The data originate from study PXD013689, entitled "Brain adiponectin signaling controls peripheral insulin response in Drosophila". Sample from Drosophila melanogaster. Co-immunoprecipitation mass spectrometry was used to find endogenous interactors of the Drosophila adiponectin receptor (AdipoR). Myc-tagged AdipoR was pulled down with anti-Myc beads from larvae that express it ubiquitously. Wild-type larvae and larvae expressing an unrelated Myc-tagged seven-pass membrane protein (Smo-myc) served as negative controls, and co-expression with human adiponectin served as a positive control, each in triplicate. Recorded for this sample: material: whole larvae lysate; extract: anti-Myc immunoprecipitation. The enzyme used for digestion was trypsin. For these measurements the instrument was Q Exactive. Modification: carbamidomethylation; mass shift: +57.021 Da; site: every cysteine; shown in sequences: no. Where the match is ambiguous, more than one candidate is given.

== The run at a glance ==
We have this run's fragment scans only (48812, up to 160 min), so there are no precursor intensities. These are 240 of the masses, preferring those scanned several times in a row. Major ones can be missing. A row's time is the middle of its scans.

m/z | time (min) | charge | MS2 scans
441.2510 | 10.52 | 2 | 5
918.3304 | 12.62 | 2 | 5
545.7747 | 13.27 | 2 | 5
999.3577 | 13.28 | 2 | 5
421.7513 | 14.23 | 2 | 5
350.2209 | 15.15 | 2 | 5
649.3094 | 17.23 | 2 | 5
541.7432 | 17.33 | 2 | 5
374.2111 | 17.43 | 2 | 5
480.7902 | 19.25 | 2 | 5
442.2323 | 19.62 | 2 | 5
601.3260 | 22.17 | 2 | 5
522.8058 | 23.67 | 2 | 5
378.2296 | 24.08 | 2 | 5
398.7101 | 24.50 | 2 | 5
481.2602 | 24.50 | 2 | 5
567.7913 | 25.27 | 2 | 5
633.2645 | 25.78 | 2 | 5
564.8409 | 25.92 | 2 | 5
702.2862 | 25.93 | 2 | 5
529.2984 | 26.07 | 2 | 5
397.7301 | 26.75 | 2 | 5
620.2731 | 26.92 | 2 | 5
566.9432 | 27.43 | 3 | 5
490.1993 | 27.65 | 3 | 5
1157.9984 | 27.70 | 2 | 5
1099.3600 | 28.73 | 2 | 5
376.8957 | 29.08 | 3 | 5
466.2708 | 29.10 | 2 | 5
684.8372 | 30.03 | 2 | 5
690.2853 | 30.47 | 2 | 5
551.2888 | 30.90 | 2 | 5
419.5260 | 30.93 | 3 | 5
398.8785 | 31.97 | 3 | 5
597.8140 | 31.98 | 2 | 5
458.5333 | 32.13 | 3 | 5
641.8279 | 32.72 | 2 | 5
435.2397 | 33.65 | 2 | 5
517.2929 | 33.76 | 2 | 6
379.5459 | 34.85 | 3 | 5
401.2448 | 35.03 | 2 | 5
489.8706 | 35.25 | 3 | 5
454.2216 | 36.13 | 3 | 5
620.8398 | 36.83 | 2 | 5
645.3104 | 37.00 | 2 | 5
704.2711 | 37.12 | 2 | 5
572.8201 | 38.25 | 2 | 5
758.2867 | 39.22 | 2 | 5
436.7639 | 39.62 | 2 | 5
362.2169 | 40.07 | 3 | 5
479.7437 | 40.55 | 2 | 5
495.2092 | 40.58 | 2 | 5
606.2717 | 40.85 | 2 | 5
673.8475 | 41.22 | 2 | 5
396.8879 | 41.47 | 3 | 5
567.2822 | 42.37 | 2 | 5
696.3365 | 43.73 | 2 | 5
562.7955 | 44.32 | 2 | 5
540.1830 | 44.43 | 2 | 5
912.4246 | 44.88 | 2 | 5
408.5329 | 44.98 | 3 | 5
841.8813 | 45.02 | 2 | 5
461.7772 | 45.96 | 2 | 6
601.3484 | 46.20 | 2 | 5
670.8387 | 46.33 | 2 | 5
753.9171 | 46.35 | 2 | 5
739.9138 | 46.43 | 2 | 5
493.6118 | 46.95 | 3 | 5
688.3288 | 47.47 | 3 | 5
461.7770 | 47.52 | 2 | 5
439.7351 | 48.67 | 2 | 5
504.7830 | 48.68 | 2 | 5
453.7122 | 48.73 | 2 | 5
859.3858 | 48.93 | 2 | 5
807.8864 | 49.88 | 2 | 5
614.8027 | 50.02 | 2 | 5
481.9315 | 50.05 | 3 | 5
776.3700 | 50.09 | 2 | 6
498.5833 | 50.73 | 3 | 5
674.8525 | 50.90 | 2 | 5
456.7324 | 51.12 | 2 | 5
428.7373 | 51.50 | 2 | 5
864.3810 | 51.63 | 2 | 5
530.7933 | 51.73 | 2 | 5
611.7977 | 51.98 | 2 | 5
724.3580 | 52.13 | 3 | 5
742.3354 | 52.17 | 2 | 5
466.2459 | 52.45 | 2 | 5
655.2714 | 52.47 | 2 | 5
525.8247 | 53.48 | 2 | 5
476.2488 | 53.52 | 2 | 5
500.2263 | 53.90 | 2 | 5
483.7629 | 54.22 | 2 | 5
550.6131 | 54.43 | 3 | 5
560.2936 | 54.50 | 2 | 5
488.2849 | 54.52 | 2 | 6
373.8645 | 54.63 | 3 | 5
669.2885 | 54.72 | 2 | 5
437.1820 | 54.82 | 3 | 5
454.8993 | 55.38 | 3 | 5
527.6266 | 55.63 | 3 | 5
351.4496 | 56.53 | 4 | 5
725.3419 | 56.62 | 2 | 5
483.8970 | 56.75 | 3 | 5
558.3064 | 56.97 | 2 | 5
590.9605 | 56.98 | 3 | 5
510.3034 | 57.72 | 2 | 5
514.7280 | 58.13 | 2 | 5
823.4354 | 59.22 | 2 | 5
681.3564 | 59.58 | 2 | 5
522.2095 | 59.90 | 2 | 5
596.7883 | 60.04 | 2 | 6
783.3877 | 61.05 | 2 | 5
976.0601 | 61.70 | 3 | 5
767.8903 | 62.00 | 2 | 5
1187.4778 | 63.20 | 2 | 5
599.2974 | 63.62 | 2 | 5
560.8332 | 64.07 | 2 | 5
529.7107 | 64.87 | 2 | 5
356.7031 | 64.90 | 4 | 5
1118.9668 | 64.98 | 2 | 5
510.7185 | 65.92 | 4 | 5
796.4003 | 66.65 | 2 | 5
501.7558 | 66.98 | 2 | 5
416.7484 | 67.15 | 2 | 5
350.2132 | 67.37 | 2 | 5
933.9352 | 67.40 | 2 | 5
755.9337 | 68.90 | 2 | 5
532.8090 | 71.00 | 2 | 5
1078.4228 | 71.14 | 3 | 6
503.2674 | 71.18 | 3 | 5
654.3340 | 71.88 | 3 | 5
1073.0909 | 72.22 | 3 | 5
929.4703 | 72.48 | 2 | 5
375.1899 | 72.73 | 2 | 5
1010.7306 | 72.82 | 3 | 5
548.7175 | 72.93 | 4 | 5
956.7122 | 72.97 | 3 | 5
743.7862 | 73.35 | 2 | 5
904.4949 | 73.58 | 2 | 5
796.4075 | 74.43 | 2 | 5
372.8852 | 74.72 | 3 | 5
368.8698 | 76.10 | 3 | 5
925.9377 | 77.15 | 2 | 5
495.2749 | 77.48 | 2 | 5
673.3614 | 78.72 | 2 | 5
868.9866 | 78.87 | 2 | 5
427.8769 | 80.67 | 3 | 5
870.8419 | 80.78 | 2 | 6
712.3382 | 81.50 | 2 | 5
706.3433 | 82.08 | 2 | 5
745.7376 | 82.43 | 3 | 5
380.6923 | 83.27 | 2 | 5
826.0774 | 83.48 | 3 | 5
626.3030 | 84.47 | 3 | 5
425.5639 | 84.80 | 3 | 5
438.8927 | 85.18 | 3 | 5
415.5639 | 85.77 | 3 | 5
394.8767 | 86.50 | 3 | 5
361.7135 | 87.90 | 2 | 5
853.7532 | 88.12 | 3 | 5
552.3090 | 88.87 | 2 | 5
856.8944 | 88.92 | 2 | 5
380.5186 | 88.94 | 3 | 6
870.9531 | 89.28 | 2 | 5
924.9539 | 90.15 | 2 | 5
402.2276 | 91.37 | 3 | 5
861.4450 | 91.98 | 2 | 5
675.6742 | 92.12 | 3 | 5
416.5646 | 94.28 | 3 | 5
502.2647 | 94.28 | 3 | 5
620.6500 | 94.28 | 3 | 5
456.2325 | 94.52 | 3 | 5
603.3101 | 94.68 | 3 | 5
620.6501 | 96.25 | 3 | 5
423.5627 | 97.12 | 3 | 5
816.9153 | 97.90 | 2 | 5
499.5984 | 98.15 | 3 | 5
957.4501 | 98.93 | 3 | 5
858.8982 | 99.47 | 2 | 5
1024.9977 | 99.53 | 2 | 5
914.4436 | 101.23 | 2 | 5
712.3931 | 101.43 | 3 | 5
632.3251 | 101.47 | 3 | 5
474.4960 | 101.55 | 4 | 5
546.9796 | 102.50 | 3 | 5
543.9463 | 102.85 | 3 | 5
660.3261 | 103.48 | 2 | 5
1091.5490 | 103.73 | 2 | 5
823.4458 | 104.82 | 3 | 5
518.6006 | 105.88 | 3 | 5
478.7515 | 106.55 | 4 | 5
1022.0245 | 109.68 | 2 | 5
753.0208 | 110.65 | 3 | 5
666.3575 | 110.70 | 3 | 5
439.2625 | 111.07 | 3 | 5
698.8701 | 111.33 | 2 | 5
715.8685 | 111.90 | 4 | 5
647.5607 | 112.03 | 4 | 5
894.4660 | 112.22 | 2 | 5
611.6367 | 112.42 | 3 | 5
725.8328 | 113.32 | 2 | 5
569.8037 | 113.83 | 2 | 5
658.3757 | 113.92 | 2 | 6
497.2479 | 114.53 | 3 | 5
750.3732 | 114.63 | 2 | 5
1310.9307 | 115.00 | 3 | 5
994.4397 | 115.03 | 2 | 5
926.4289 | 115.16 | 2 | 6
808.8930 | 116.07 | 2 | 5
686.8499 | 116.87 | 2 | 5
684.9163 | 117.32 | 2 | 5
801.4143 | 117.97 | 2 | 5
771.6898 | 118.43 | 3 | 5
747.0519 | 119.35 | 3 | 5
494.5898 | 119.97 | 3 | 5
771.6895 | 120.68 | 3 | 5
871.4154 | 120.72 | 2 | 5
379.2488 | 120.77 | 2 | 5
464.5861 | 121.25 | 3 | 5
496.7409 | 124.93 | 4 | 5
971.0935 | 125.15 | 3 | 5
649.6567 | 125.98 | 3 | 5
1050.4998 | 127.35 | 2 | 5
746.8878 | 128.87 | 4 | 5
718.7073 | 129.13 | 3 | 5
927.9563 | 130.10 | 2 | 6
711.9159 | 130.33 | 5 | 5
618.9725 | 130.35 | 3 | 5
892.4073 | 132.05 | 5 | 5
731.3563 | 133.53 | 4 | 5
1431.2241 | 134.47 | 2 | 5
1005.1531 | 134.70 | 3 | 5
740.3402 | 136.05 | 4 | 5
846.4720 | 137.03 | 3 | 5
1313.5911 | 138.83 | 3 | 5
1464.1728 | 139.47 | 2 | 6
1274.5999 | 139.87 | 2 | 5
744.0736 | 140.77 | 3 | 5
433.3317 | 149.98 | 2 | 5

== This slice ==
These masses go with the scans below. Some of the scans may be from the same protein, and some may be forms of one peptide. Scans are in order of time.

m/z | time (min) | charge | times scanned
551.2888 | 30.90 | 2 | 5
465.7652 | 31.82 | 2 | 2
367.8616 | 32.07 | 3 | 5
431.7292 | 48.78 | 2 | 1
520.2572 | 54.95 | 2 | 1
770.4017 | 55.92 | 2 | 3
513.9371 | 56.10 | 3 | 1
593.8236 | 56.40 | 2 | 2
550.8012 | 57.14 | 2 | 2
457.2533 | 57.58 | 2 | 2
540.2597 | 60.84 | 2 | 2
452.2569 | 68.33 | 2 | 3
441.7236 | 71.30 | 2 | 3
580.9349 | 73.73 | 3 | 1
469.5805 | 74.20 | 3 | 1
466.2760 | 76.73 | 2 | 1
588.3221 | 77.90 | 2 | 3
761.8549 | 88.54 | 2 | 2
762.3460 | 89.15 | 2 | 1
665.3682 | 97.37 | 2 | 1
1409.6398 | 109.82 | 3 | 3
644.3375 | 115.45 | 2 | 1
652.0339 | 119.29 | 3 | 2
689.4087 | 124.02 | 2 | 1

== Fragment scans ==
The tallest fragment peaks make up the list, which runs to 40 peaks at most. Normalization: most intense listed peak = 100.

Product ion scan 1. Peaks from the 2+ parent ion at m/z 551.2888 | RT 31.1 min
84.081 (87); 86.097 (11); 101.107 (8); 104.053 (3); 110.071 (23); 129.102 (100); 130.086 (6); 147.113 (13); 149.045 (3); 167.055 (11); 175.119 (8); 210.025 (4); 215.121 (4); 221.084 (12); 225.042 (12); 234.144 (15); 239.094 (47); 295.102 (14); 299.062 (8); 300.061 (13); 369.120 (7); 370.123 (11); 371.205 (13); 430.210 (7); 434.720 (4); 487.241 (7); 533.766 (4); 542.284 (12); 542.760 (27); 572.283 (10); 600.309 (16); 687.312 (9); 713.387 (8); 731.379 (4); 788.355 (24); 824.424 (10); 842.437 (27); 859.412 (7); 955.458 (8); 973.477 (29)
Peak annotations: [(129.102, "y1-H2O+"), (84.081, "imm K-NH3"), (973.477, "y8+"), (842.437, "y7+"), (110.071, "imm H"), (600.309, "y5+"), (234.144, "y2+"), (371.205, "y3+"), (147.113, "y1+"), (542.284, "p-H2O++"), (86.097, "imm L/I"), (824.424, "y7-H2O+"), (713.387, "y6+"), (955.458, "b8+"), (101.107, "a1+"), (487.241, "y8++"), (130.086, "y1-NH3+"), (731.379, "b6+"), (434.720, "b7++"), (104.053, "imm M")]
Candidates, best first:
1. KMEITQHSK [0.99]
Protein: Large ribosomal subunit protein eL43 (RpL37A, Q9VMU4)

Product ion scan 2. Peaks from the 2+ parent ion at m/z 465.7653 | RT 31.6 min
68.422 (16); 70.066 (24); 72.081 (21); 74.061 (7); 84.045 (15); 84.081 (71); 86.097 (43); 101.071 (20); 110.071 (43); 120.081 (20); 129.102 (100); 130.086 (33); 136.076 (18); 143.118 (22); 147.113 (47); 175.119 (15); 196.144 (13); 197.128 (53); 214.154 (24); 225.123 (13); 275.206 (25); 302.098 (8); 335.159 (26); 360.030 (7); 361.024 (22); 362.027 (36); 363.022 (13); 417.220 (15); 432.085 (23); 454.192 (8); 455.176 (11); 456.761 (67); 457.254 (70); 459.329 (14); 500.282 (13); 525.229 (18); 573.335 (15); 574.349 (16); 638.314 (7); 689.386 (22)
Peak annotations: [(129.102, "y1-H2O+"), (84.081, "imm K-NH3"), (457.254, "p-NH3++"), (456.761, "p-H2O++"), (147.113, "y1+"), (86.097, "imm L/I"), (130.086, "y1-NH3+"), (275.206, "y2+"), (214.154, "a2+"), (689.386, "y6+"), (101.071, "a1+"), (525.229, "b5-H2O+"), (574.349, "y5+"), (84.045, "imm Q-NH3"), (459.329, "y4+"), (225.123, "b2-NH3+"), (455.176, "b4-NH3+"), (302.098, "DDA internal"), (454.192, "b4-H2O+"), (638.314, "b6-H2O+")]
Candidates, best first:
1. QIDDAIKK [0.99]
Protein: Myosin heavy chain 95F (jar, Q01989)

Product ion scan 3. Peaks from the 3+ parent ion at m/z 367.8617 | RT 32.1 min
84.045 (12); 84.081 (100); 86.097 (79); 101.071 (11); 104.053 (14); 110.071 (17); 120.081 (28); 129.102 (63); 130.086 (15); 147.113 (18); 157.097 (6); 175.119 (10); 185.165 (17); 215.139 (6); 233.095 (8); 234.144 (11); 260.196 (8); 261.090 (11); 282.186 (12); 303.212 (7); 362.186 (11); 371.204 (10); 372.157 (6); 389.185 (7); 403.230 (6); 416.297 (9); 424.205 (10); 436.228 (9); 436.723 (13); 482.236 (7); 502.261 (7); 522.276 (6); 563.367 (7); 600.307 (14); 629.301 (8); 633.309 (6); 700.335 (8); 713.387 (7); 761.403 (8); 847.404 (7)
The same neutral mass as scan 1, in a different charge state. The peaks in common include scan 1's y1+, y2+, y3+, y5+ and y6+.
Peak annotations: [(84.081, "imm K-NH3"), (86.097, "imm L/I"), (129.102, "y1-H2O+"), (147.113, "y1+"), (110.071, "imm H"), (130.086, "y1-NH3+"), (104.053, "imm M"), (600.307, "y5+"), (84.045, "imm E-H2O"), (101.071, "imm Q"), (362.186, "p-NH3+++"), (234.144, "y2+"), (371.204, "y3+"), (389.185, "b3+"), (713.387, "y6+"), (482.236, "y4-NH3+"), (502.261, "b4+"), (372.157, "b3-NH3+")]
Candidates, best first:
1. KMEITQHSK [0.99]
Protein: Large ribosomal subunit protein eL43 (RpL37A, Q9VMU4)

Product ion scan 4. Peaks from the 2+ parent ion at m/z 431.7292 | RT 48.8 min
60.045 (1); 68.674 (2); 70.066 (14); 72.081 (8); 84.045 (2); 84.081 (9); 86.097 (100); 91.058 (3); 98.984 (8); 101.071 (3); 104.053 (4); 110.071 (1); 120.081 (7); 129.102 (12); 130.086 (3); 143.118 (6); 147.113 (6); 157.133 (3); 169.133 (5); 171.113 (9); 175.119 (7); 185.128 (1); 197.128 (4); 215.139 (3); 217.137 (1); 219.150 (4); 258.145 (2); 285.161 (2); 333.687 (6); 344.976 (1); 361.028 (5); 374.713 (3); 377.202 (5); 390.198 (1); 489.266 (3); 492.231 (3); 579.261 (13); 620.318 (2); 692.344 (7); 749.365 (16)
Peak annotations: [(86.097, "imm L/I"), (749.365, "y7+"), (579.261, "y5+"), (129.102, "y1-H2O+"), (171.113, "b2+"), (84.081, "imm K-NH3"), (692.344, "y6+"), (143.118, "a2+"), (147.113, "y1+"), (377.202, "y3+"), (130.086, "y1-NH3+"), (492.231, "y4+"), (84.045, "imm E-H2O"), (258.145, "y2-H2O+"), (60.045, "imm S")]
Candidates, best first:
1. LGLSDTEK [0.99]
Protein: Myosin heavy chain 95F (jar, Q01989)

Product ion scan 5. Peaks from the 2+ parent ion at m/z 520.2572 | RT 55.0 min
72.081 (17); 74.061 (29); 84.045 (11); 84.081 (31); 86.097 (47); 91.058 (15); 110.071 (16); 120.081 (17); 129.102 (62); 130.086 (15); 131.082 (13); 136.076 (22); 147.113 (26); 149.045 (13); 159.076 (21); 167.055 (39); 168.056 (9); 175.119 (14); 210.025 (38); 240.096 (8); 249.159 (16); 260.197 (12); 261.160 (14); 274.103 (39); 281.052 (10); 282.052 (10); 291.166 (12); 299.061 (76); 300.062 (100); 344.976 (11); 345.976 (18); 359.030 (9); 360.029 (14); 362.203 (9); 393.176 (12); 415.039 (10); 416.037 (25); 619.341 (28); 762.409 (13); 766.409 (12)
Peak annotations: [(129.102, "y1-H2O+"), (274.103, "b3+"), (84.081, "imm K-NH3"), (74.061, "a1+"), (619.341, "y7+"), (147.113, "y1+"), (159.076, "b2+"), (72.081, "imm V"), (120.081, "imm F"), (130.086, "y1-NH3+"), (131.082, "a2+"), (766.409, "y8+"), (291.166, "y3+"), (362.203, "y4+")]
Candidates, best first:
1. TGDFVSAASGK [0.99]
Protein: Lectin-24A (G3LSS7)

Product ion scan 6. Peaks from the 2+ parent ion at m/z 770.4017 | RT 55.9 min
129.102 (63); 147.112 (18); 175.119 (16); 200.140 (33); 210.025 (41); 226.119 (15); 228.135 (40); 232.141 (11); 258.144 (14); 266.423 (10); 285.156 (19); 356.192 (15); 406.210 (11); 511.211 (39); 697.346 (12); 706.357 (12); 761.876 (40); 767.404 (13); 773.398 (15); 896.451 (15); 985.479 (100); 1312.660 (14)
Peak annotations: [(985.479, "y10+"), (129.102, "y1-H2O+"), (761.876, "p-NH3++"), (228.135, "b2+"), (200.140, "a2+"), (285.156, "b3+"), (147.112, "y1+"), (773.398, "y8+"), (226.119, "GPA internal"), (356.192, "b4+"), (258.144, "y2-NH3+"), (1312.660, "y14+"), (767.404, "b8+"), (697.346, "b15++"), (406.210, "y3+")]
Candidates, best first:
1. NLGAAKPN(deam)GPAAAMQK [0.90]
Protein: Myosin heavy chain 95F (jar, Q01989)

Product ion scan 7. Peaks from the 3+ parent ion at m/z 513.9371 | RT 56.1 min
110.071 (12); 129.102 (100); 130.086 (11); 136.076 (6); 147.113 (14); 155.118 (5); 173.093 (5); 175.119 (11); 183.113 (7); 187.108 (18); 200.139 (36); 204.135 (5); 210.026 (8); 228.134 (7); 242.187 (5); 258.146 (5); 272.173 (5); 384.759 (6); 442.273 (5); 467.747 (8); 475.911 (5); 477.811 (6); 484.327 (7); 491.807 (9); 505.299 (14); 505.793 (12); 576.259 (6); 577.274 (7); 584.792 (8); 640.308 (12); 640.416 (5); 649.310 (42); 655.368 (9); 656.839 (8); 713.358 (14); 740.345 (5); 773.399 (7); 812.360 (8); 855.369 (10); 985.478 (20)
Peak annotations: [(129.102, "y1-H2O+"), (649.310, "y11++"), (713.358, "y12++"), (147.113, "y1+"), (640.308, "y11-H2O++"), (110.071, "imm H"), (130.086, "y1-NH3+"), (584.792, "y10++"), (442.273, "b4+"), (258.146, "y2-H2O+"), (242.187, "b2+"), (475.911, "y12+++")]
Candidates, best first:
1. LKEAEQRAEHAEK at M+1 [0.90]
Protein: Tropomyosin-2 (Tm2, P09491)

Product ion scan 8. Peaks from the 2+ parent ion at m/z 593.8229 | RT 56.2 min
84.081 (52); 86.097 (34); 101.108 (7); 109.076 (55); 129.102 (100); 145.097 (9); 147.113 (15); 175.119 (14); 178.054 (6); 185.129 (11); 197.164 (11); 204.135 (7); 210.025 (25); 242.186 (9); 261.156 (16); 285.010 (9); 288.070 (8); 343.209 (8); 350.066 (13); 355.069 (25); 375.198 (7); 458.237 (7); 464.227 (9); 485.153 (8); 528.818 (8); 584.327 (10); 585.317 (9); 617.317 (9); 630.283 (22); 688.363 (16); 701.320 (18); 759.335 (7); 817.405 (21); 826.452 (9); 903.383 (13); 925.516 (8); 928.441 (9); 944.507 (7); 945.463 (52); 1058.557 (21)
Peak annotations: [(84.081, "imm K-NH3"), (945.463, "y8+"), (86.097, "imm L/I"), (817.405, "y7+"), (1058.557, "y9+"), (688.363, "y6+"), (175.119, "y1+"), (242.186, "b2+"), (464.227, "y8-H2O++"), (585.317, "p-NH3++"), (928.441, "y8-NH3+"), (101.108, "a1+"), (375.198, "y3+")]
Candidates, best first:
1. KIQEALEAER [0.99]
Protein: Myosin heavy chain 95F (jar, Q01989)

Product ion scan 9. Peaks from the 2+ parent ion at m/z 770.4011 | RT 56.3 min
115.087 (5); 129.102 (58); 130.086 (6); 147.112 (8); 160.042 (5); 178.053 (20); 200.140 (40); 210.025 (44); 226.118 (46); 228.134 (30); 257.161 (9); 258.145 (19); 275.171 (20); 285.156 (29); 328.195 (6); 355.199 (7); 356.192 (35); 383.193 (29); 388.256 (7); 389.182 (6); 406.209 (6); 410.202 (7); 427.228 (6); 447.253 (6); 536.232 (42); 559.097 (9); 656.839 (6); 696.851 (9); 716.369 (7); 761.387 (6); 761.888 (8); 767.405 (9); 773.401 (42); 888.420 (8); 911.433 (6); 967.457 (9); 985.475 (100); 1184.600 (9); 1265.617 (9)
Same precursor as scan 6 and at about the same time. Shared peaks include that scan's b2+, b3+, b4+, b8+, y1+, y3+, y8+ and y10+.
Peak annotations: [(985.475, "y10+"), (129.102, "y1-H2O+"), (226.118, "GPA internal"), (773.401, "y8+"), (200.140, "a2+"), (356.192, "b4+"), (228.134, "b2+"), (285.156, "b3+"), (275.171, "y2+"), (258.145, "y2-NH3+"), (1265.617, "b14+"), (767.405, "b8+"), (257.161, "a3+"), (1184.600, "y12+"), (147.112, "y1+"), (761.888, "p-NH3++"), (888.420, "y9+"), (410.202, "b5-NH3+"), (716.369, "y7+"), (328.195, "a4+"), (389.182, "y3-NH3+"), (656.839, "y14++"), (130.086, "y1-NH3+"), (427.228, "b5+"), (406.209, "y3+"), (761.387, "p-H2O++")]
Candidates, best first:
1. NLGAAKPN(deam)GPAAAMQK [0.99]
Protein: Myosin heavy chain 95F (jar, Q01989)

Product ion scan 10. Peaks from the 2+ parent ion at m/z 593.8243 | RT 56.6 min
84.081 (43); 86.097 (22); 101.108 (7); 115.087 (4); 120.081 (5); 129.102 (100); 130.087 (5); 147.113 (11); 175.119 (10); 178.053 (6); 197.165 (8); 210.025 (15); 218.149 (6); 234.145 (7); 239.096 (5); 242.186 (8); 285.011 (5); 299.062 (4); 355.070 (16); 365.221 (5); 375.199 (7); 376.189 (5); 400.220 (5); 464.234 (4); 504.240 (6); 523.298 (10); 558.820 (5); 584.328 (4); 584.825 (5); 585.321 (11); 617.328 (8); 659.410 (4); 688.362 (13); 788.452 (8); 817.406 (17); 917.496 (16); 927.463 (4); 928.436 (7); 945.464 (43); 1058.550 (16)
Same precursor as scan 8 and at about the same time. Shared peaks include scan 8's b2+, y1+, y3+, y6+, y7+, y8+ and y9+.
Peak annotations: [(84.081, "imm K-NH3"), (945.464, "y8+"), (86.097, "imm L/I"), (817.406, "y7+"), (1058.550, "y9+"), (688.362, "y6+"), (175.119, "y1+"), (617.328, "y5+"), (242.186, "b2+"), (928.436, "y8-NH3+"), (375.199, "y3+"), (101.108, "a1+"), (504.240, "y4+"), (584.825, "p-H2O++"), (464.234, "y8-H2O++"), (927.463, "y8-H2O+")]
Candidates, best first:
1. KIQEALEAER [0.99]
Protein: Myosin heavy chain 95F (jar, Q01989)
Probably mixed in: AAKEELQALSK, charge 2, m/z 594.34; its peaks: y1+ 147.113, y2+ 234.145, b4+ 400.220, y6+ 659.410, y7+ 788.452, y8+ 917.496

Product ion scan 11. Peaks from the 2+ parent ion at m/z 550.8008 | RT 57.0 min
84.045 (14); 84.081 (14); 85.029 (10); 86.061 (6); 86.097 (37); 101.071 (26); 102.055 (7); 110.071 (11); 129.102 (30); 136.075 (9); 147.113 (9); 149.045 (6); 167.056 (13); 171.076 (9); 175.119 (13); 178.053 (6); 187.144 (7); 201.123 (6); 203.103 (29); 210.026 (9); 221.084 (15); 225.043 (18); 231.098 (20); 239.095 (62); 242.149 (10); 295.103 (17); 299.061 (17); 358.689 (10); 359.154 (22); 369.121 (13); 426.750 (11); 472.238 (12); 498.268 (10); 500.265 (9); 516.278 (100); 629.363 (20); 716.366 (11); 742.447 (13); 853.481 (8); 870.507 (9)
Peak annotations: [(516.278, "y5+"), (86.097, "imm L/I"), (129.102, "y1-H2O+"), (203.103, "a2+"), (101.071, "imm Q"), (359.154, "b3+"), (629.363, "y6+"), (231.098, "b2+"), (84.045, "imm E-H2O"), (84.081, "imm K-NH3"), (742.447, "y7+"), (472.238, "b4+"), (426.750, "y8-H2O++"), (498.268, "y5-H2O+"), (242.149, "QL internal"), (147.113, "y1+"), (870.507, "y8+"), (853.481, "y8-NH3+"), (102.055, "imm E")]
Candidates, best first:
1. TEQLIPGSQK [0.99]
Protein: Myosin heavy chain 95F (jar, Q01989)

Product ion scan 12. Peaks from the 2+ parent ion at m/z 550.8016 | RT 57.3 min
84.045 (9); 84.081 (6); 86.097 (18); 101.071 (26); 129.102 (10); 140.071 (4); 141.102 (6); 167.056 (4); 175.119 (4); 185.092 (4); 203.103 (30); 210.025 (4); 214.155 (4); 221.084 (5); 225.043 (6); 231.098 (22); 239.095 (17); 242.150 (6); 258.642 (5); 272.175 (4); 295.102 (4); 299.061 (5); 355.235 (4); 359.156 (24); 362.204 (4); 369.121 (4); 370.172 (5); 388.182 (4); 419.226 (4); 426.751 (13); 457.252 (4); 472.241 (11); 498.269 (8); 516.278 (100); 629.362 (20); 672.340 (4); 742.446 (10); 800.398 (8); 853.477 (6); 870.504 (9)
Same precursor as scan 11 and at about the same time. The peaks in common include that scan's b2+, b3+, b4+, y5+, y6+, y7+ and y8+.
Peak annotations: [(516.278, "y5+"), (203.103, "a2+"), (101.071, "imm Q"), (359.156, "b3+"), (231.098, "b2+"), (629.362, "y6+"), (86.097, "imm L/I"), (426.751, "y8-H2O++"), (472.241, "b4+"), (129.102, "y1-H2O+"), (742.446, "y7+"), (870.504, "y8+"), (84.045, "imm E-H2O"), (498.269, "y5-H2O+"), (853.477, "y8-NH3+"), (242.150, "QL internal"), (84.081, "imm K-NH3"), (258.642, "y5++"), (370.172, "PGSQ internal"), (214.155, "QL-CO internal"), (419.226, "y4+"), (355.235, "QLI internal"), (362.204, "y3+")]
Candidates, best first:
1. TEQLIPGSQK [0.99]
Protein: Myosin heavy chain 95F (jar, Q01989)

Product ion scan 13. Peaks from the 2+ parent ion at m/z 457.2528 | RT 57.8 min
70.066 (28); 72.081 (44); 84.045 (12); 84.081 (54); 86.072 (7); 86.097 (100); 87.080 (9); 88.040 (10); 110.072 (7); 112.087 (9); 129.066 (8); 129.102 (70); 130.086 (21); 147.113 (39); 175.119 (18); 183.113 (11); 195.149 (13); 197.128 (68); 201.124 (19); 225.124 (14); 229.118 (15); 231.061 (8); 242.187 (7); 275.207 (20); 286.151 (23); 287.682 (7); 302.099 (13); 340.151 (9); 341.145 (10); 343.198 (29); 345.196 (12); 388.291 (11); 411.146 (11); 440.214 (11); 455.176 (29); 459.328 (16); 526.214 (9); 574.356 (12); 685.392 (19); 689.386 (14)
Against scan 2, this peptide measures about 17.03 Da lighter. The peaks in common include scan 2's y1+, y2+, y4+, y5+ and y6+.
Peak annotations: [(86.097, "imm L/I"), (129.102, "y1-H2O+"), (197.128, "a2+"), (84.081, "imm K-NH3"), (147.113, "y1+"), (455.176, "b4+"), (130.086, "y1-NH3+"), (275.207, "y2+"), (201.124, "ID-CO internal"), (459.328, "y4+"), (229.118, "ID internal"), (225.124, "b2+"), (689.386, "y6+"), (302.099, "DDA internal"), (84.045, "a1+"), (574.356, "y5+"), (345.196, "y6++"), (388.291, "y3+"), (88.040, "imm D"), (526.214, "b5+"), (340.151, "b3+"), (231.061, "DD internal"), (242.187, "IK internal"), (287.682, "y5++")]
Candidates, best first:
1. (pyro)-QIDDAIKK [0.99]
Protein: Myosin heavy chain 95F (jar, Q01989)

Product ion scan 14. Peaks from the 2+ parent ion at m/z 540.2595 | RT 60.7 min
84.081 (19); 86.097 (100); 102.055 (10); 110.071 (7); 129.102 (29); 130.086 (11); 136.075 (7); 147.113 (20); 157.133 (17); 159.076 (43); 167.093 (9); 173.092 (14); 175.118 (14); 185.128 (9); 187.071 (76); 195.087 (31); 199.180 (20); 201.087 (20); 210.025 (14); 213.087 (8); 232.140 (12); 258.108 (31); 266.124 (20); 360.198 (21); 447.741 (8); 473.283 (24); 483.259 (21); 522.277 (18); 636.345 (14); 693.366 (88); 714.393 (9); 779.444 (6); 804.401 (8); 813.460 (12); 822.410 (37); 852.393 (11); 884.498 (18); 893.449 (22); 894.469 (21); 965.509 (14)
Peak annotations: [(86.097, "imm L/I"), (693.366, "y6+"), (187.071, "b2+"), (159.076, "a2+"), (822.410, "y7+"), (258.108, "b3+"), (473.283, "y4+"), (893.449, "y8+"), (360.198, "y3+"), (201.087, "AE internal"), (175.118, "y1+"), (173.092, "AE-CO internal"), (636.345, "y5+"), (232.140, "y2+"), (102.055, "imm E"), (804.401, "y7-H2O+"), (136.075, "imm Y")]
Candidates, best first:
1. DAAEGYIQGR [0.99]
Protein: Myosin heavy chain 95F (jar, Q01989)

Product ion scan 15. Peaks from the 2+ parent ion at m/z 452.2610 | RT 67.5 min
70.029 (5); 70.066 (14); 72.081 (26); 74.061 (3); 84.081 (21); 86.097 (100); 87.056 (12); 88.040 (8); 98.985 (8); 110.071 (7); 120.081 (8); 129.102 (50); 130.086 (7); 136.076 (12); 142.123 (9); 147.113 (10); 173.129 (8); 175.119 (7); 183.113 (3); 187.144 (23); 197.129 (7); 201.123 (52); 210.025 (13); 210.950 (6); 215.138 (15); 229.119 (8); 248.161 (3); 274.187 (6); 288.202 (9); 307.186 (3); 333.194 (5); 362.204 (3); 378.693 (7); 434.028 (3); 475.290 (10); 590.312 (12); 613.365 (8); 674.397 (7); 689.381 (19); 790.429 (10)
Peak annotations: [(86.097, "imm L/I"), (201.123, "TV internal"), (129.102, "y1-H2O+"), (72.081, "imm V"), (187.144, "a2+"), (84.081, "imm K-NH3"), (689.381, "y6+"), (215.138, "b2+"), (590.312, "y5+"), (87.056, "imm N"), (475.290, "y4+"), (790.429, "y7+"), (147.113, "y1+"), (173.129, "TV-CO internal"), (229.119, "DL internal"), (88.040, "imm D"), (130.086, "y1-NH3+"), (197.129, "b2-H2O+"), (183.113, "TV-H2O internal"), (74.061, "imm T"), (362.204, "y3+"), (248.161, "y2+")]
Candidates, best first:
1. LTVDLNTK [0.99]
Protein: Myosin heavy chain 95F (jar, Q01989)

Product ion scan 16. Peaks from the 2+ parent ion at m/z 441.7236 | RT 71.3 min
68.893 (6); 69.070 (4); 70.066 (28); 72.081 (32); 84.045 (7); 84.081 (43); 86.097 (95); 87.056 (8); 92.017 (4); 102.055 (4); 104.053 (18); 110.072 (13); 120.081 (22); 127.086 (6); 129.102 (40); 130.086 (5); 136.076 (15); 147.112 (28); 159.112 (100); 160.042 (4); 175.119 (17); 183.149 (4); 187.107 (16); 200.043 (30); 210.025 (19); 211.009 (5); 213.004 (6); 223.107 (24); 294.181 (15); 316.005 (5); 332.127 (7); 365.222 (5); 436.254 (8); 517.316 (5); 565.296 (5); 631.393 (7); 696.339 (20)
Peak annotations: [(159.112, "a2+"), (84.081, "imm K-NH3"), (129.102, "y1-H2O+"), (72.081, "imm V"), (147.112, "y1+"), (120.081, "imm F"), (696.339, "y6+"), (104.053, "imm M"), (187.107, "b2+"), (294.181, "y2+"), (436.254, "y4+"), (332.127, "MEA internal"), (84.045, "imm E-H2O"), (365.222, "y3+"), (130.086, "y1-NH3+"), (565.296, "y5+"), (102.055, "imm E")]
Candidates, best first:
1. SVMEAAFK [0.99]
Protein: Myosin heavy chain 95F (jar, Q01989)

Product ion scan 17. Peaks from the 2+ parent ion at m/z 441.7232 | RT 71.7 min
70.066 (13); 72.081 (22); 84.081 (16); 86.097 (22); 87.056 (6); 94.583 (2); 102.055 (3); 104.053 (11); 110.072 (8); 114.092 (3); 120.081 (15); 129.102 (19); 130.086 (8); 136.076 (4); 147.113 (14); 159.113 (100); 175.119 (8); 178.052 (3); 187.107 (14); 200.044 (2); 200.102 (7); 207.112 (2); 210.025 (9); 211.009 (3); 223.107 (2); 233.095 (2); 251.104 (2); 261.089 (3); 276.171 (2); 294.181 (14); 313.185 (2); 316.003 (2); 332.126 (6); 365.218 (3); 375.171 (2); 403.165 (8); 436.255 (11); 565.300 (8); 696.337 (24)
The same precursor as scan 16 and at about the same time. Recurring here: that scan's b2+, y1+, y2+, y3+, y4+, y5+ and y6+.
Peak annotations: [(159.113, "a2+"), (696.337, "y6+"), (72.081, "imm V"), (129.102, "y1-H2O+"), (84.081, "imm K-NH3"), (120.081, "imm F"), (187.107, "b2+"), (294.181, "y2+"), (147.113, "y1+"), (104.053, "imm M"), (436.255, "y4+"), (565.300, "y5+"), (130.086, "y1-NH3+"), (403.165, "MEAA internal"), (332.126, "MEA internal"), (365.218, "y3+"), (261.089, "ME internal"), (102.055, "imm E"), (233.095, "ME-CO internal"), (276.171, "y2-H2O+")]
Candidates, best first:
1. SVMEAAFK [0.99]
Protein: Myosin heavy chain 95F (jar, Q01989)

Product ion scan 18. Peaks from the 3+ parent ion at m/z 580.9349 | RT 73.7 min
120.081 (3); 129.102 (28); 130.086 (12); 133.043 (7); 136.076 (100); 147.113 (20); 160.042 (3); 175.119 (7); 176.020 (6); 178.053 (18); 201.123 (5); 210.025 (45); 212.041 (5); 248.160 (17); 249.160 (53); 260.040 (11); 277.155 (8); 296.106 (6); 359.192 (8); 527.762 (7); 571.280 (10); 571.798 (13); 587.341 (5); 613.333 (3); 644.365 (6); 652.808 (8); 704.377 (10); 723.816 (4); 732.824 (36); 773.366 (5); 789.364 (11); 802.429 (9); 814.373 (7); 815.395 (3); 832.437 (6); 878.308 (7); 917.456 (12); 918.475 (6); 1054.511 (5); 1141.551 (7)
Peak annotations: [(136.076, "imm Y"), (249.160, "a2+"), (732.824, "y13++"), (129.102, "y1-H2O+"), (147.113, "y1+"), (248.160, "y2+"), (917.456, "y9+"), (130.086, "y1-NH3+"), (789.364, "y14++"), (571.280, "y11++"), (802.429, "y8+"), (277.155, "b2+"), (359.192, "y3-H2O+"), (652.808, "y12++"), (1141.551, "y11+"), (133.043, "imm C(cam)"), (527.762, "y10++"), (644.365, "y6+"), (587.341, "y5+"), (1054.511, "y10+"), (723.816, "y13-H2O++")]
Candidates, best first:
1. YLCYSHDSAGPIETK [0.99]
Protein: Myosin heavy chain 95F (jar, Q01989)

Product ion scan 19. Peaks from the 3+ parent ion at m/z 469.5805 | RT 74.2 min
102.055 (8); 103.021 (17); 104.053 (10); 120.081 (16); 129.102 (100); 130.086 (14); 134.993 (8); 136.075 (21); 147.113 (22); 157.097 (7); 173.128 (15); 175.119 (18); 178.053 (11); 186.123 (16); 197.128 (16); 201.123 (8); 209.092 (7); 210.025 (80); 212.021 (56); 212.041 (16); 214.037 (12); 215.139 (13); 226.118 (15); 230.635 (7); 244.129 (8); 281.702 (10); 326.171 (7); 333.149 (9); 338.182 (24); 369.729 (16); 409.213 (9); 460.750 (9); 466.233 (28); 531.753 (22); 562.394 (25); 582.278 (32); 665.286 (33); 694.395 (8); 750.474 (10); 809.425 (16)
Peak annotations: [(665.286, "y5+"), (338.182, "y2+"), (136.075, "imm Y"), (175.119, "y1+"), (226.118, "b2-H2O+"), (333.149, "y5++"), (244.129, "b2+")]
Candidates, best first:
1. DKLSLGKPDDYR [0.90]
Protein: Myosin heavy chain 95F (jar, Q01989)

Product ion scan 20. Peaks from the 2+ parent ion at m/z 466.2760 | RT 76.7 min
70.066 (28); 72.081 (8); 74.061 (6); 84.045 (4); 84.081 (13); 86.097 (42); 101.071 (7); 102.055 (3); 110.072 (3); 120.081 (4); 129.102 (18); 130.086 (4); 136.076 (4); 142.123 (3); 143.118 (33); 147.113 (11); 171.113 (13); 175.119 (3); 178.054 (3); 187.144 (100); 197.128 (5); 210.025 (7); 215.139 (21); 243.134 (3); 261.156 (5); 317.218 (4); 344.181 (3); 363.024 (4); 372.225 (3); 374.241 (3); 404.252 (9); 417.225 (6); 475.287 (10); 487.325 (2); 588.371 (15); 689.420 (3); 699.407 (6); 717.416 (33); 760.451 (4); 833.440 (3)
Peak annotations: [(187.144, "a2+"), (86.097, "imm L/I"), (717.416, "y7+"), (143.118, "GL-CO internal"), (215.139, "b2+"), (129.102, "y1-H2O+"), (588.371, "y6+"), (171.113, "GL internal"), (84.081, "imm K-NH3"), (147.113, "y1+"), (475.287, "y5+"), (404.252, "y4+"), (74.061, "a1+"), (699.407, "y7-H2O+"), (197.128, "b2-H2O+"), (130.086, "y1-NH3+"), (317.218, "y3+"), (84.045, "imm E-H2O"), (344.181, "b3+"), (102.055, "imm E"), (243.134, "IE internal")]
Candidates, best first:
1. TIEIASGLK [0.99]
Protein: Myosin heavy chain 95F (jar, Q01989)

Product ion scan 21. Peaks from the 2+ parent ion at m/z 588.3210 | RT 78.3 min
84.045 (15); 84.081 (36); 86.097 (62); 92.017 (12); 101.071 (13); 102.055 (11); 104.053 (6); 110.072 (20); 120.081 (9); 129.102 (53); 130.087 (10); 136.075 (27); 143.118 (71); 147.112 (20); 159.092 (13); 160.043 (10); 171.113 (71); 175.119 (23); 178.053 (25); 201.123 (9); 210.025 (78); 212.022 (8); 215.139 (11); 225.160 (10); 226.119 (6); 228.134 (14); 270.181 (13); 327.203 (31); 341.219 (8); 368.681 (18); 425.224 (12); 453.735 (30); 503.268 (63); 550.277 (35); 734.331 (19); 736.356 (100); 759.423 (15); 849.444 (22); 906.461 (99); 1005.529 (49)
Peak annotations: [(736.356, "y5+"), (906.461, "y7+"), (143.118, "a2+"), (171.113, "b2+"), (503.268, "y8++"), (86.097, "imm L/I"), (1005.529, "y8+"), (84.081, "imm K-NH3"), (550.277, "y4+"), (327.203, "b4+"), (453.735, "y7++"), (175.119, "y1+"), (849.444, "y6+"), (368.681, "y5++"), (270.181, "b3+"), (159.092, "imm W"), (425.224, "y6++")]
Candidates, best first:
1. AVVGIWSCKR [0.99]
Protein: Large ribosomal subunit protein eL43 (RpL37A, Q9VMU4)

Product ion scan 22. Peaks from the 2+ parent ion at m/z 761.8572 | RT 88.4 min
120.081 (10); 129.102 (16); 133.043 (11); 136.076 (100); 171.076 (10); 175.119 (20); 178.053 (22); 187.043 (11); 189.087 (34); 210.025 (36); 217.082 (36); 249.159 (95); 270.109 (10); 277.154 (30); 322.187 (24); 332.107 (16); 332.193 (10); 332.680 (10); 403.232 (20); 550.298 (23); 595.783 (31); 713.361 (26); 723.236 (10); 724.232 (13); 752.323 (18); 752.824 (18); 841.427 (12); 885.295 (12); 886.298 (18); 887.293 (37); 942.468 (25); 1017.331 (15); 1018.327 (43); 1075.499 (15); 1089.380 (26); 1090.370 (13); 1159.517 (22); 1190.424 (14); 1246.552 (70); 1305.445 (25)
Peak annotations: [(136.076, "imm Y"), (249.159, "a2+"), (1246.552, "y11+"), (277.154, "b2+"), (713.361, "y6+"), (942.468, "y8+"), (550.298, "y5+"), (1159.517, "y10+"), (403.232, "y4+"), (129.102, "y1-H2O+"), (841.427, "y7+"), (133.043, "imm C(cam)"), (332.193, "y3+"), (120.081, "imm F")]
Candidates, best first:
1. YLSGCTQYFANAK [0.99]
Protein: Myosin heavy chain 95F (jar, Q01989)

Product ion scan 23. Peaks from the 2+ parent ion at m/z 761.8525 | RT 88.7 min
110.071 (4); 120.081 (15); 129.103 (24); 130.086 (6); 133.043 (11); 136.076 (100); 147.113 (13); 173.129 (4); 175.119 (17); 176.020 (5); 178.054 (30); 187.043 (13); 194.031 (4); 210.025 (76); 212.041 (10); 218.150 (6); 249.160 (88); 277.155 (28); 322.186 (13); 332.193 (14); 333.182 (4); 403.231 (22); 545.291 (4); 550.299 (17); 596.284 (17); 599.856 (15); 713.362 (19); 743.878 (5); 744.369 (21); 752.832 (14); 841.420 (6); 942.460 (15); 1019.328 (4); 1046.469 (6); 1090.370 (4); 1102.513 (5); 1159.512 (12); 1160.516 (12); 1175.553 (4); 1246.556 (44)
The same precursor as scan 22 and at about the same time. Shared peaks include that scan's y3+, y4+, y5+, y6+, y7+, y8+, y10+ and y11+.
Peak annotations: [(136.076, "imm Y"), (249.160, "a2+"), (1246.556, "y11+"), (277.155, "b2+"), (129.103, "y1-H2O+"), (403.231, "y4+"), (713.362, "y6+"), (550.299, "y5+"), (120.081, "imm F"), (942.460, "y8+"), (332.193, "y3+"), (147.113, "y1+"), (1160.516, "y10+ isotope"), (1159.512, "y10+"), (133.043, "imm C(cam)"), (841.420, "y7+"), (130.086, "y1-NH3+"), (218.150, "y2+")]
Candidates, best first:
1. YLSGCTQYFANAK [0.99]
Protein: Myosin heavy chain 95F (jar, Q01989)

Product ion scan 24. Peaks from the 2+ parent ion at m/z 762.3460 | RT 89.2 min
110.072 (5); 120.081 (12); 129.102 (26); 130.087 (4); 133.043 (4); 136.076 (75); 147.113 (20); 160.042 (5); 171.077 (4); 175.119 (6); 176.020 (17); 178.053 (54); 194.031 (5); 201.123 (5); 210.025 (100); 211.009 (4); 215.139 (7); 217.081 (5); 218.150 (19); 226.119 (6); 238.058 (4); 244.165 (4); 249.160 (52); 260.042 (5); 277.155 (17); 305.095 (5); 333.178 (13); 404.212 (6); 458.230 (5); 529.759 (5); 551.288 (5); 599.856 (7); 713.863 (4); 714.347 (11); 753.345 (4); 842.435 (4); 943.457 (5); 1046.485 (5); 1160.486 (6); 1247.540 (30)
Relative to scan 22, the neutral mass is about 0.98 Da heavier. Recurring here: that scan's b2+. Moved by the same mass: scan 22's y3+ to 333.178, y4+ to 404.212, y5+ to 551.288, y6+ to 714.347, y8+ to 943.457.
Peak annotations: [(136.076, "imm Y"), (249.160, "a2+"), (1247.540, "y11+"), (129.102, "y1-H2O+"), (147.113, "y1+"), (218.150, "y2+"), (277.155, "b2+"), (333.178, "y3+"), (120.081, "imm F"), (714.347, "y6+"), (1160.486, "y10+"), (404.212, "y4+"), (201.123, "y2-NH3+"), (943.457, "y8+"), (551.288, "y5+"), (753.345, "p-H2O++"), (130.087, "y1-NH3+"), (133.043, "imm C(cam)")]
Candidates, best first:
1. YLSGCTQYFAN(deam)AK [0.99]
Protein: Myosin heavy chain 95F (jar, Q01989)

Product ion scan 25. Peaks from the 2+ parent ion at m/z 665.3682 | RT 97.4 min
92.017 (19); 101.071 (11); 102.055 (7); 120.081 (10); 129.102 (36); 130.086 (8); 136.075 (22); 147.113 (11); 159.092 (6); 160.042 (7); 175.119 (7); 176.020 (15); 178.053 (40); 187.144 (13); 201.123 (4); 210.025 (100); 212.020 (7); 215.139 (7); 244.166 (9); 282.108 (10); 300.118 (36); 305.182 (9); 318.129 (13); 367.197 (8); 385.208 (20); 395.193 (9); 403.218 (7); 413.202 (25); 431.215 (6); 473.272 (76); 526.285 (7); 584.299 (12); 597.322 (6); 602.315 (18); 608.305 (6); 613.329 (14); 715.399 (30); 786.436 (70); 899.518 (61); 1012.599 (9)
Peak annotations: [(473.272, "y5+"), (786.436, "y8+"), (899.518, "y9+"), (129.102, "y1-H2O+"), (300.118, "b3-H2O+"), (715.399, "y7+"), (413.202, "b4-H2O+"), (385.208, "y8-NH3++"), (602.315, "y6+"), (318.129, "b3+"), (187.144, "TI-CO internal"), (584.299, "y6-H2O+"), (147.113, "y1+"), (305.182, "y3+"), (1012.599, "y10+"), (130.086, "y1-NH3+"), (403.218, "a4+"), (102.055, "a1+"), (215.139, "TI internal"), (526.285, "b5-H2O+"), (597.322, "b6-H2O+"), (431.215, "b4+")]
Candidates, best first:
1. ESTILALEPATGK [0.99]
Protein: Peptidyl-alpha-hydroxyglycine alpha-amidating lyase 1 (Pal1, Q9V5E1)

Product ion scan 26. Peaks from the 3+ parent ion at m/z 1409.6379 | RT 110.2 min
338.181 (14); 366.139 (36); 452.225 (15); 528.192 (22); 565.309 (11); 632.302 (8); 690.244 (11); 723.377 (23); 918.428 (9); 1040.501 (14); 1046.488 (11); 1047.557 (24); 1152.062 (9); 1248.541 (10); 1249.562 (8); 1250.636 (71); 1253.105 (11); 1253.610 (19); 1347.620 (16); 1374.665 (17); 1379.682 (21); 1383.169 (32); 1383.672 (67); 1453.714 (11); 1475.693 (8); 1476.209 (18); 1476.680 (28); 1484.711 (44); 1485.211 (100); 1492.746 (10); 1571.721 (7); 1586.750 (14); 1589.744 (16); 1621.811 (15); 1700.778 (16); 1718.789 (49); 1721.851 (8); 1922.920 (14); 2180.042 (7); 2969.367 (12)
Peak annotations: none
Candidates, best first: none found

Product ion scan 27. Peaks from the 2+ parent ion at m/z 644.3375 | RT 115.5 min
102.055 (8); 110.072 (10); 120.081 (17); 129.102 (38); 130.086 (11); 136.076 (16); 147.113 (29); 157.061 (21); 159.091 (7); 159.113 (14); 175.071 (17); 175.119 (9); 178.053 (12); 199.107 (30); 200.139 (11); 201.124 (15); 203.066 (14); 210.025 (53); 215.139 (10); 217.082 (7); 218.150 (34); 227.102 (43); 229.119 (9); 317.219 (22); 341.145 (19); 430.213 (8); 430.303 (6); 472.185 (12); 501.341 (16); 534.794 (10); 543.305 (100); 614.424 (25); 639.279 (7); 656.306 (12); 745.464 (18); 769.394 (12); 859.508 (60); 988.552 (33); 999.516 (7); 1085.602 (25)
Peak annotations: [(543.305, "y10++"), (859.508, "y8+"), (227.102, "PE internal"), (129.102, "y1-H2O+"), (218.150, "y2+"), (988.552, "y9+"), (199.107, "PE-CO internal"), (147.113, "y1+"), (614.424, "y6+"), (1085.602, "y10+"), (317.219, "y3+"), (341.145, "PEN internal"), (745.464, "y7+"), (175.071, "a2+"), (501.341, "y5+"), (201.124, "y2-NH3+"), (203.066, "b2+"), (472.185, "PENM internal"), (656.306, "PENMLA internal"), (200.139, "y2-H2O+"), (130.086, "y1-NH3+"), (534.794, "y10-NH3++"), (430.213, "NMLA internal"), (102.055, "imm E"), (430.303, "y4+")]
Candidates, best first:
1. SDPENMLAIVAK [0.99]
Protein: Myosin heavy chain 95F (jar, Q01989)

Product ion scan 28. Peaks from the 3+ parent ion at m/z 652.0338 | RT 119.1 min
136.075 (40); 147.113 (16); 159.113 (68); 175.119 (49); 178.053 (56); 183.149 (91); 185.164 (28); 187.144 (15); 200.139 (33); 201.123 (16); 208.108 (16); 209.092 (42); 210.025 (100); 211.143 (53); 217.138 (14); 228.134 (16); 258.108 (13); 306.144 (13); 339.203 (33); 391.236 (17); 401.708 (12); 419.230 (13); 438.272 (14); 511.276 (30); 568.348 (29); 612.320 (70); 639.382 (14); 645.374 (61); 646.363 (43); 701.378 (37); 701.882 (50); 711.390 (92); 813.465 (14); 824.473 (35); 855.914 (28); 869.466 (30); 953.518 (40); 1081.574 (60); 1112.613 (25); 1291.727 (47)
Peak annotations: [(711.390, "y6+"), (183.149, "PL-CO internal"), (612.320, "y5+"), (645.374, "b6-H2O+"), (1081.574, "y9+"), (211.143, "PL internal"), (701.882, "y12-NH3++"), (175.119, "y1+"), (646.363, "y11++"), (209.092, "b2-NH3+"), (953.518, "y8+"), (701.378, "y12-H2O++"), (824.473, "y7+"), (339.203, "QPI internal"), (200.139, "VQ-CO internal"), (511.276, "y4+"), (1112.613, "b10-H2O+"), (228.134, "VQ internal"), (201.123, "VT internal"), (208.108, "b2-H2O+"), (438.272, "PLVQ internal"), (258.108, "QE internal"), (306.144, "b3-NH3+"), (419.230, "b4-NH3+")]
Candidates, best first:
1. QPPLVQPIQEIVTAQHR [0.99]
Protein: Myosin heavy chain 95F (jar, Q01989)

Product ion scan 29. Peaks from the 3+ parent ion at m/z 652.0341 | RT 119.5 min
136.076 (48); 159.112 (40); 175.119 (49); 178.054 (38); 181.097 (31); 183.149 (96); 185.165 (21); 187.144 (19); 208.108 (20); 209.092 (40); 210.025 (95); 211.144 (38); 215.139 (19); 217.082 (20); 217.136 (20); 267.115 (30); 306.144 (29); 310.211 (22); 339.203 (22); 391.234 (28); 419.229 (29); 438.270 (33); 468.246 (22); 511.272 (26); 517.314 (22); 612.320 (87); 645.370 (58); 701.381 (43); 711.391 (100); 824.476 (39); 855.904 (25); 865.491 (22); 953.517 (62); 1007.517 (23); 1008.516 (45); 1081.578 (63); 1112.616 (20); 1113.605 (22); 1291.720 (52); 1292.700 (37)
Same precursor as scan 28 and at about the same time. Shared peaks include scan 28's y1+, y4+, y5+, y6+, y7+, y8+ and y9+.
Peak annotations: [(711.391, "y6+"), (183.149, "PL-CO internal"), (612.320, "y5+"), (1081.578, "y9+"), (953.517, "y8+"), (645.370, "b6-H2O+"), (1291.720, "y11+"), (175.119, "y1+"), (701.381, "y12-H2O++"), (209.092, "b2-NH3+"), (824.476, "y7+"), (211.144, "PL internal"), (438.270, "PLVQ internal"), (419.229, "b4-NH3+"), (306.144, "b3-NH3+"), (511.272, "y4+"), (517.314, "b5-H2O+"), (339.203, "QPI internal"), (310.211, "PLV internal"), (468.246, "PIQE internal"), (1113.605, "b10-NH3+"), (1112.616, "b10-H2O+"), (208.108, "b2-H2O+")]
Candidates, best first:
1. QPPLVQPIQEIVTAQHR [0.99]
Protein: Myosin heavy chain 95F (jar, Q01989)

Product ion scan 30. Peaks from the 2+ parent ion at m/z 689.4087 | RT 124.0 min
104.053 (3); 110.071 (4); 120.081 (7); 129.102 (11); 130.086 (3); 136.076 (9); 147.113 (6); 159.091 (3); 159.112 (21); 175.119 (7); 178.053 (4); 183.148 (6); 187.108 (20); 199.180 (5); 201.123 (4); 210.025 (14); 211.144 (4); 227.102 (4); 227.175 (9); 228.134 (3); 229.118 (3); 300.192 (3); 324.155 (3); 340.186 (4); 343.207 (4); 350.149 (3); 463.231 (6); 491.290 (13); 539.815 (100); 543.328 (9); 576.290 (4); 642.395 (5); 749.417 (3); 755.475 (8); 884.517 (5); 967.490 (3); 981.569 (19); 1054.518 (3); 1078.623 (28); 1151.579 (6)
Peak annotations: [(539.815, "y10++"), (1078.623, "y10+"), (159.112, "a2+"), (187.108, "b2+"), (981.569, "y9+"), (491.290, "y9++"), (543.328, "y5+"), (755.475, "y7+"), (175.119, "y1+"), (183.148, "LP-CO internal"), (642.395, "y6+"), (884.517, "y8+"), (201.123, "SL internal"), (211.144, "LP internal"), (340.186, "PEL internal"), (227.102, "PE internal"), (343.207, "y3+"), (300.192, "b3+"), (324.155, "PPE internal")]
Candidates, best first:
1. SVLPPELVSLPAR [0.99]
Protein: Myosin heavy chain 95F (jar, Q01989)

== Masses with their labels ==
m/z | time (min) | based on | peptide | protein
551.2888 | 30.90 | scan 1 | KMEITQHSK | RpL37A
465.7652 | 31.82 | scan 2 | QIDDAIKK | jar
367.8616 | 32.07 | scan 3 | KMEITQHSK | RpL37A
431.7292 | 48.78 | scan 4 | LGLSDTEK | jar
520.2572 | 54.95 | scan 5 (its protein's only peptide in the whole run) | TGDFVSAASGK | Lectin-24A (G3LSS7) (rests on one peptide)
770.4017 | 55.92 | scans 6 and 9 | NLGAAKPN(deam)GPAAAMQK | jar
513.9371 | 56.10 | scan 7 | LKEAEQRAEHAEK at M+1 | Tm2
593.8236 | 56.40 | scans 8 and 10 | KIQEALEAER | jar
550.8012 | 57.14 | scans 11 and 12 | TEQLIPGSQK | jar
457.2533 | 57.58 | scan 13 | (pyro)-QIDDAIKK | jar
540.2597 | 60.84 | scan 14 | DAAEGYIQGR | jar
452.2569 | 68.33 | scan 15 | LTVDLNTK | jar
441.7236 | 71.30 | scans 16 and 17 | SVMEAAFK | jar
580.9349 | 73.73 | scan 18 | YLCYSHDSAGPIETK | jar
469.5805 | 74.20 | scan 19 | DKLSLGKPDDYR | jar
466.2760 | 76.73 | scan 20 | TIEIASGLK | jar
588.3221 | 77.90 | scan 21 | AVVGIWSCKR | RpL37A
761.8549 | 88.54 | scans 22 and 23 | YLSGCTQYFANAK | jar
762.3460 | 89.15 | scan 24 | YLSGCTQYFAN(deam)AK | jar
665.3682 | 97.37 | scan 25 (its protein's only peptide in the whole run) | ESTILALEPATGK | Pal1 (rests on one peptide)
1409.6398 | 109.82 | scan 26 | unlabelled | -
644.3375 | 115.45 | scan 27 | SDPENMLAIVAK | jar
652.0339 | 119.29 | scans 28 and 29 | QPPLVQPIQEIVTAQHR | jar
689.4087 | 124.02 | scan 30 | SVLPPELVSLPAR | jar

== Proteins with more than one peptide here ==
- Scans 1, 3 and 21: 2 peptides of Large ribosomal subunit protein eL43 (RpL37A, Q9VMU4). These scans cover residues 28-36 and 50-59 of its 92 residues.
- Scans 2, 4, 6, 8, 9, 10, 11, 12, 13, 14, 15, 16, 17, 18, 19, 20, 22, 23, 24, 27, 28, 29 and 30: 15 peptides of Myosin heavy chain 95F (jar, Q01989). These scans cover residues 12-21, 167-181, 261-295, 326-333, 715-727, 767-778, 848-856, 872-879, 905-912, 927-936, 1122-1146 and 1236-1251 of its 1253 residues.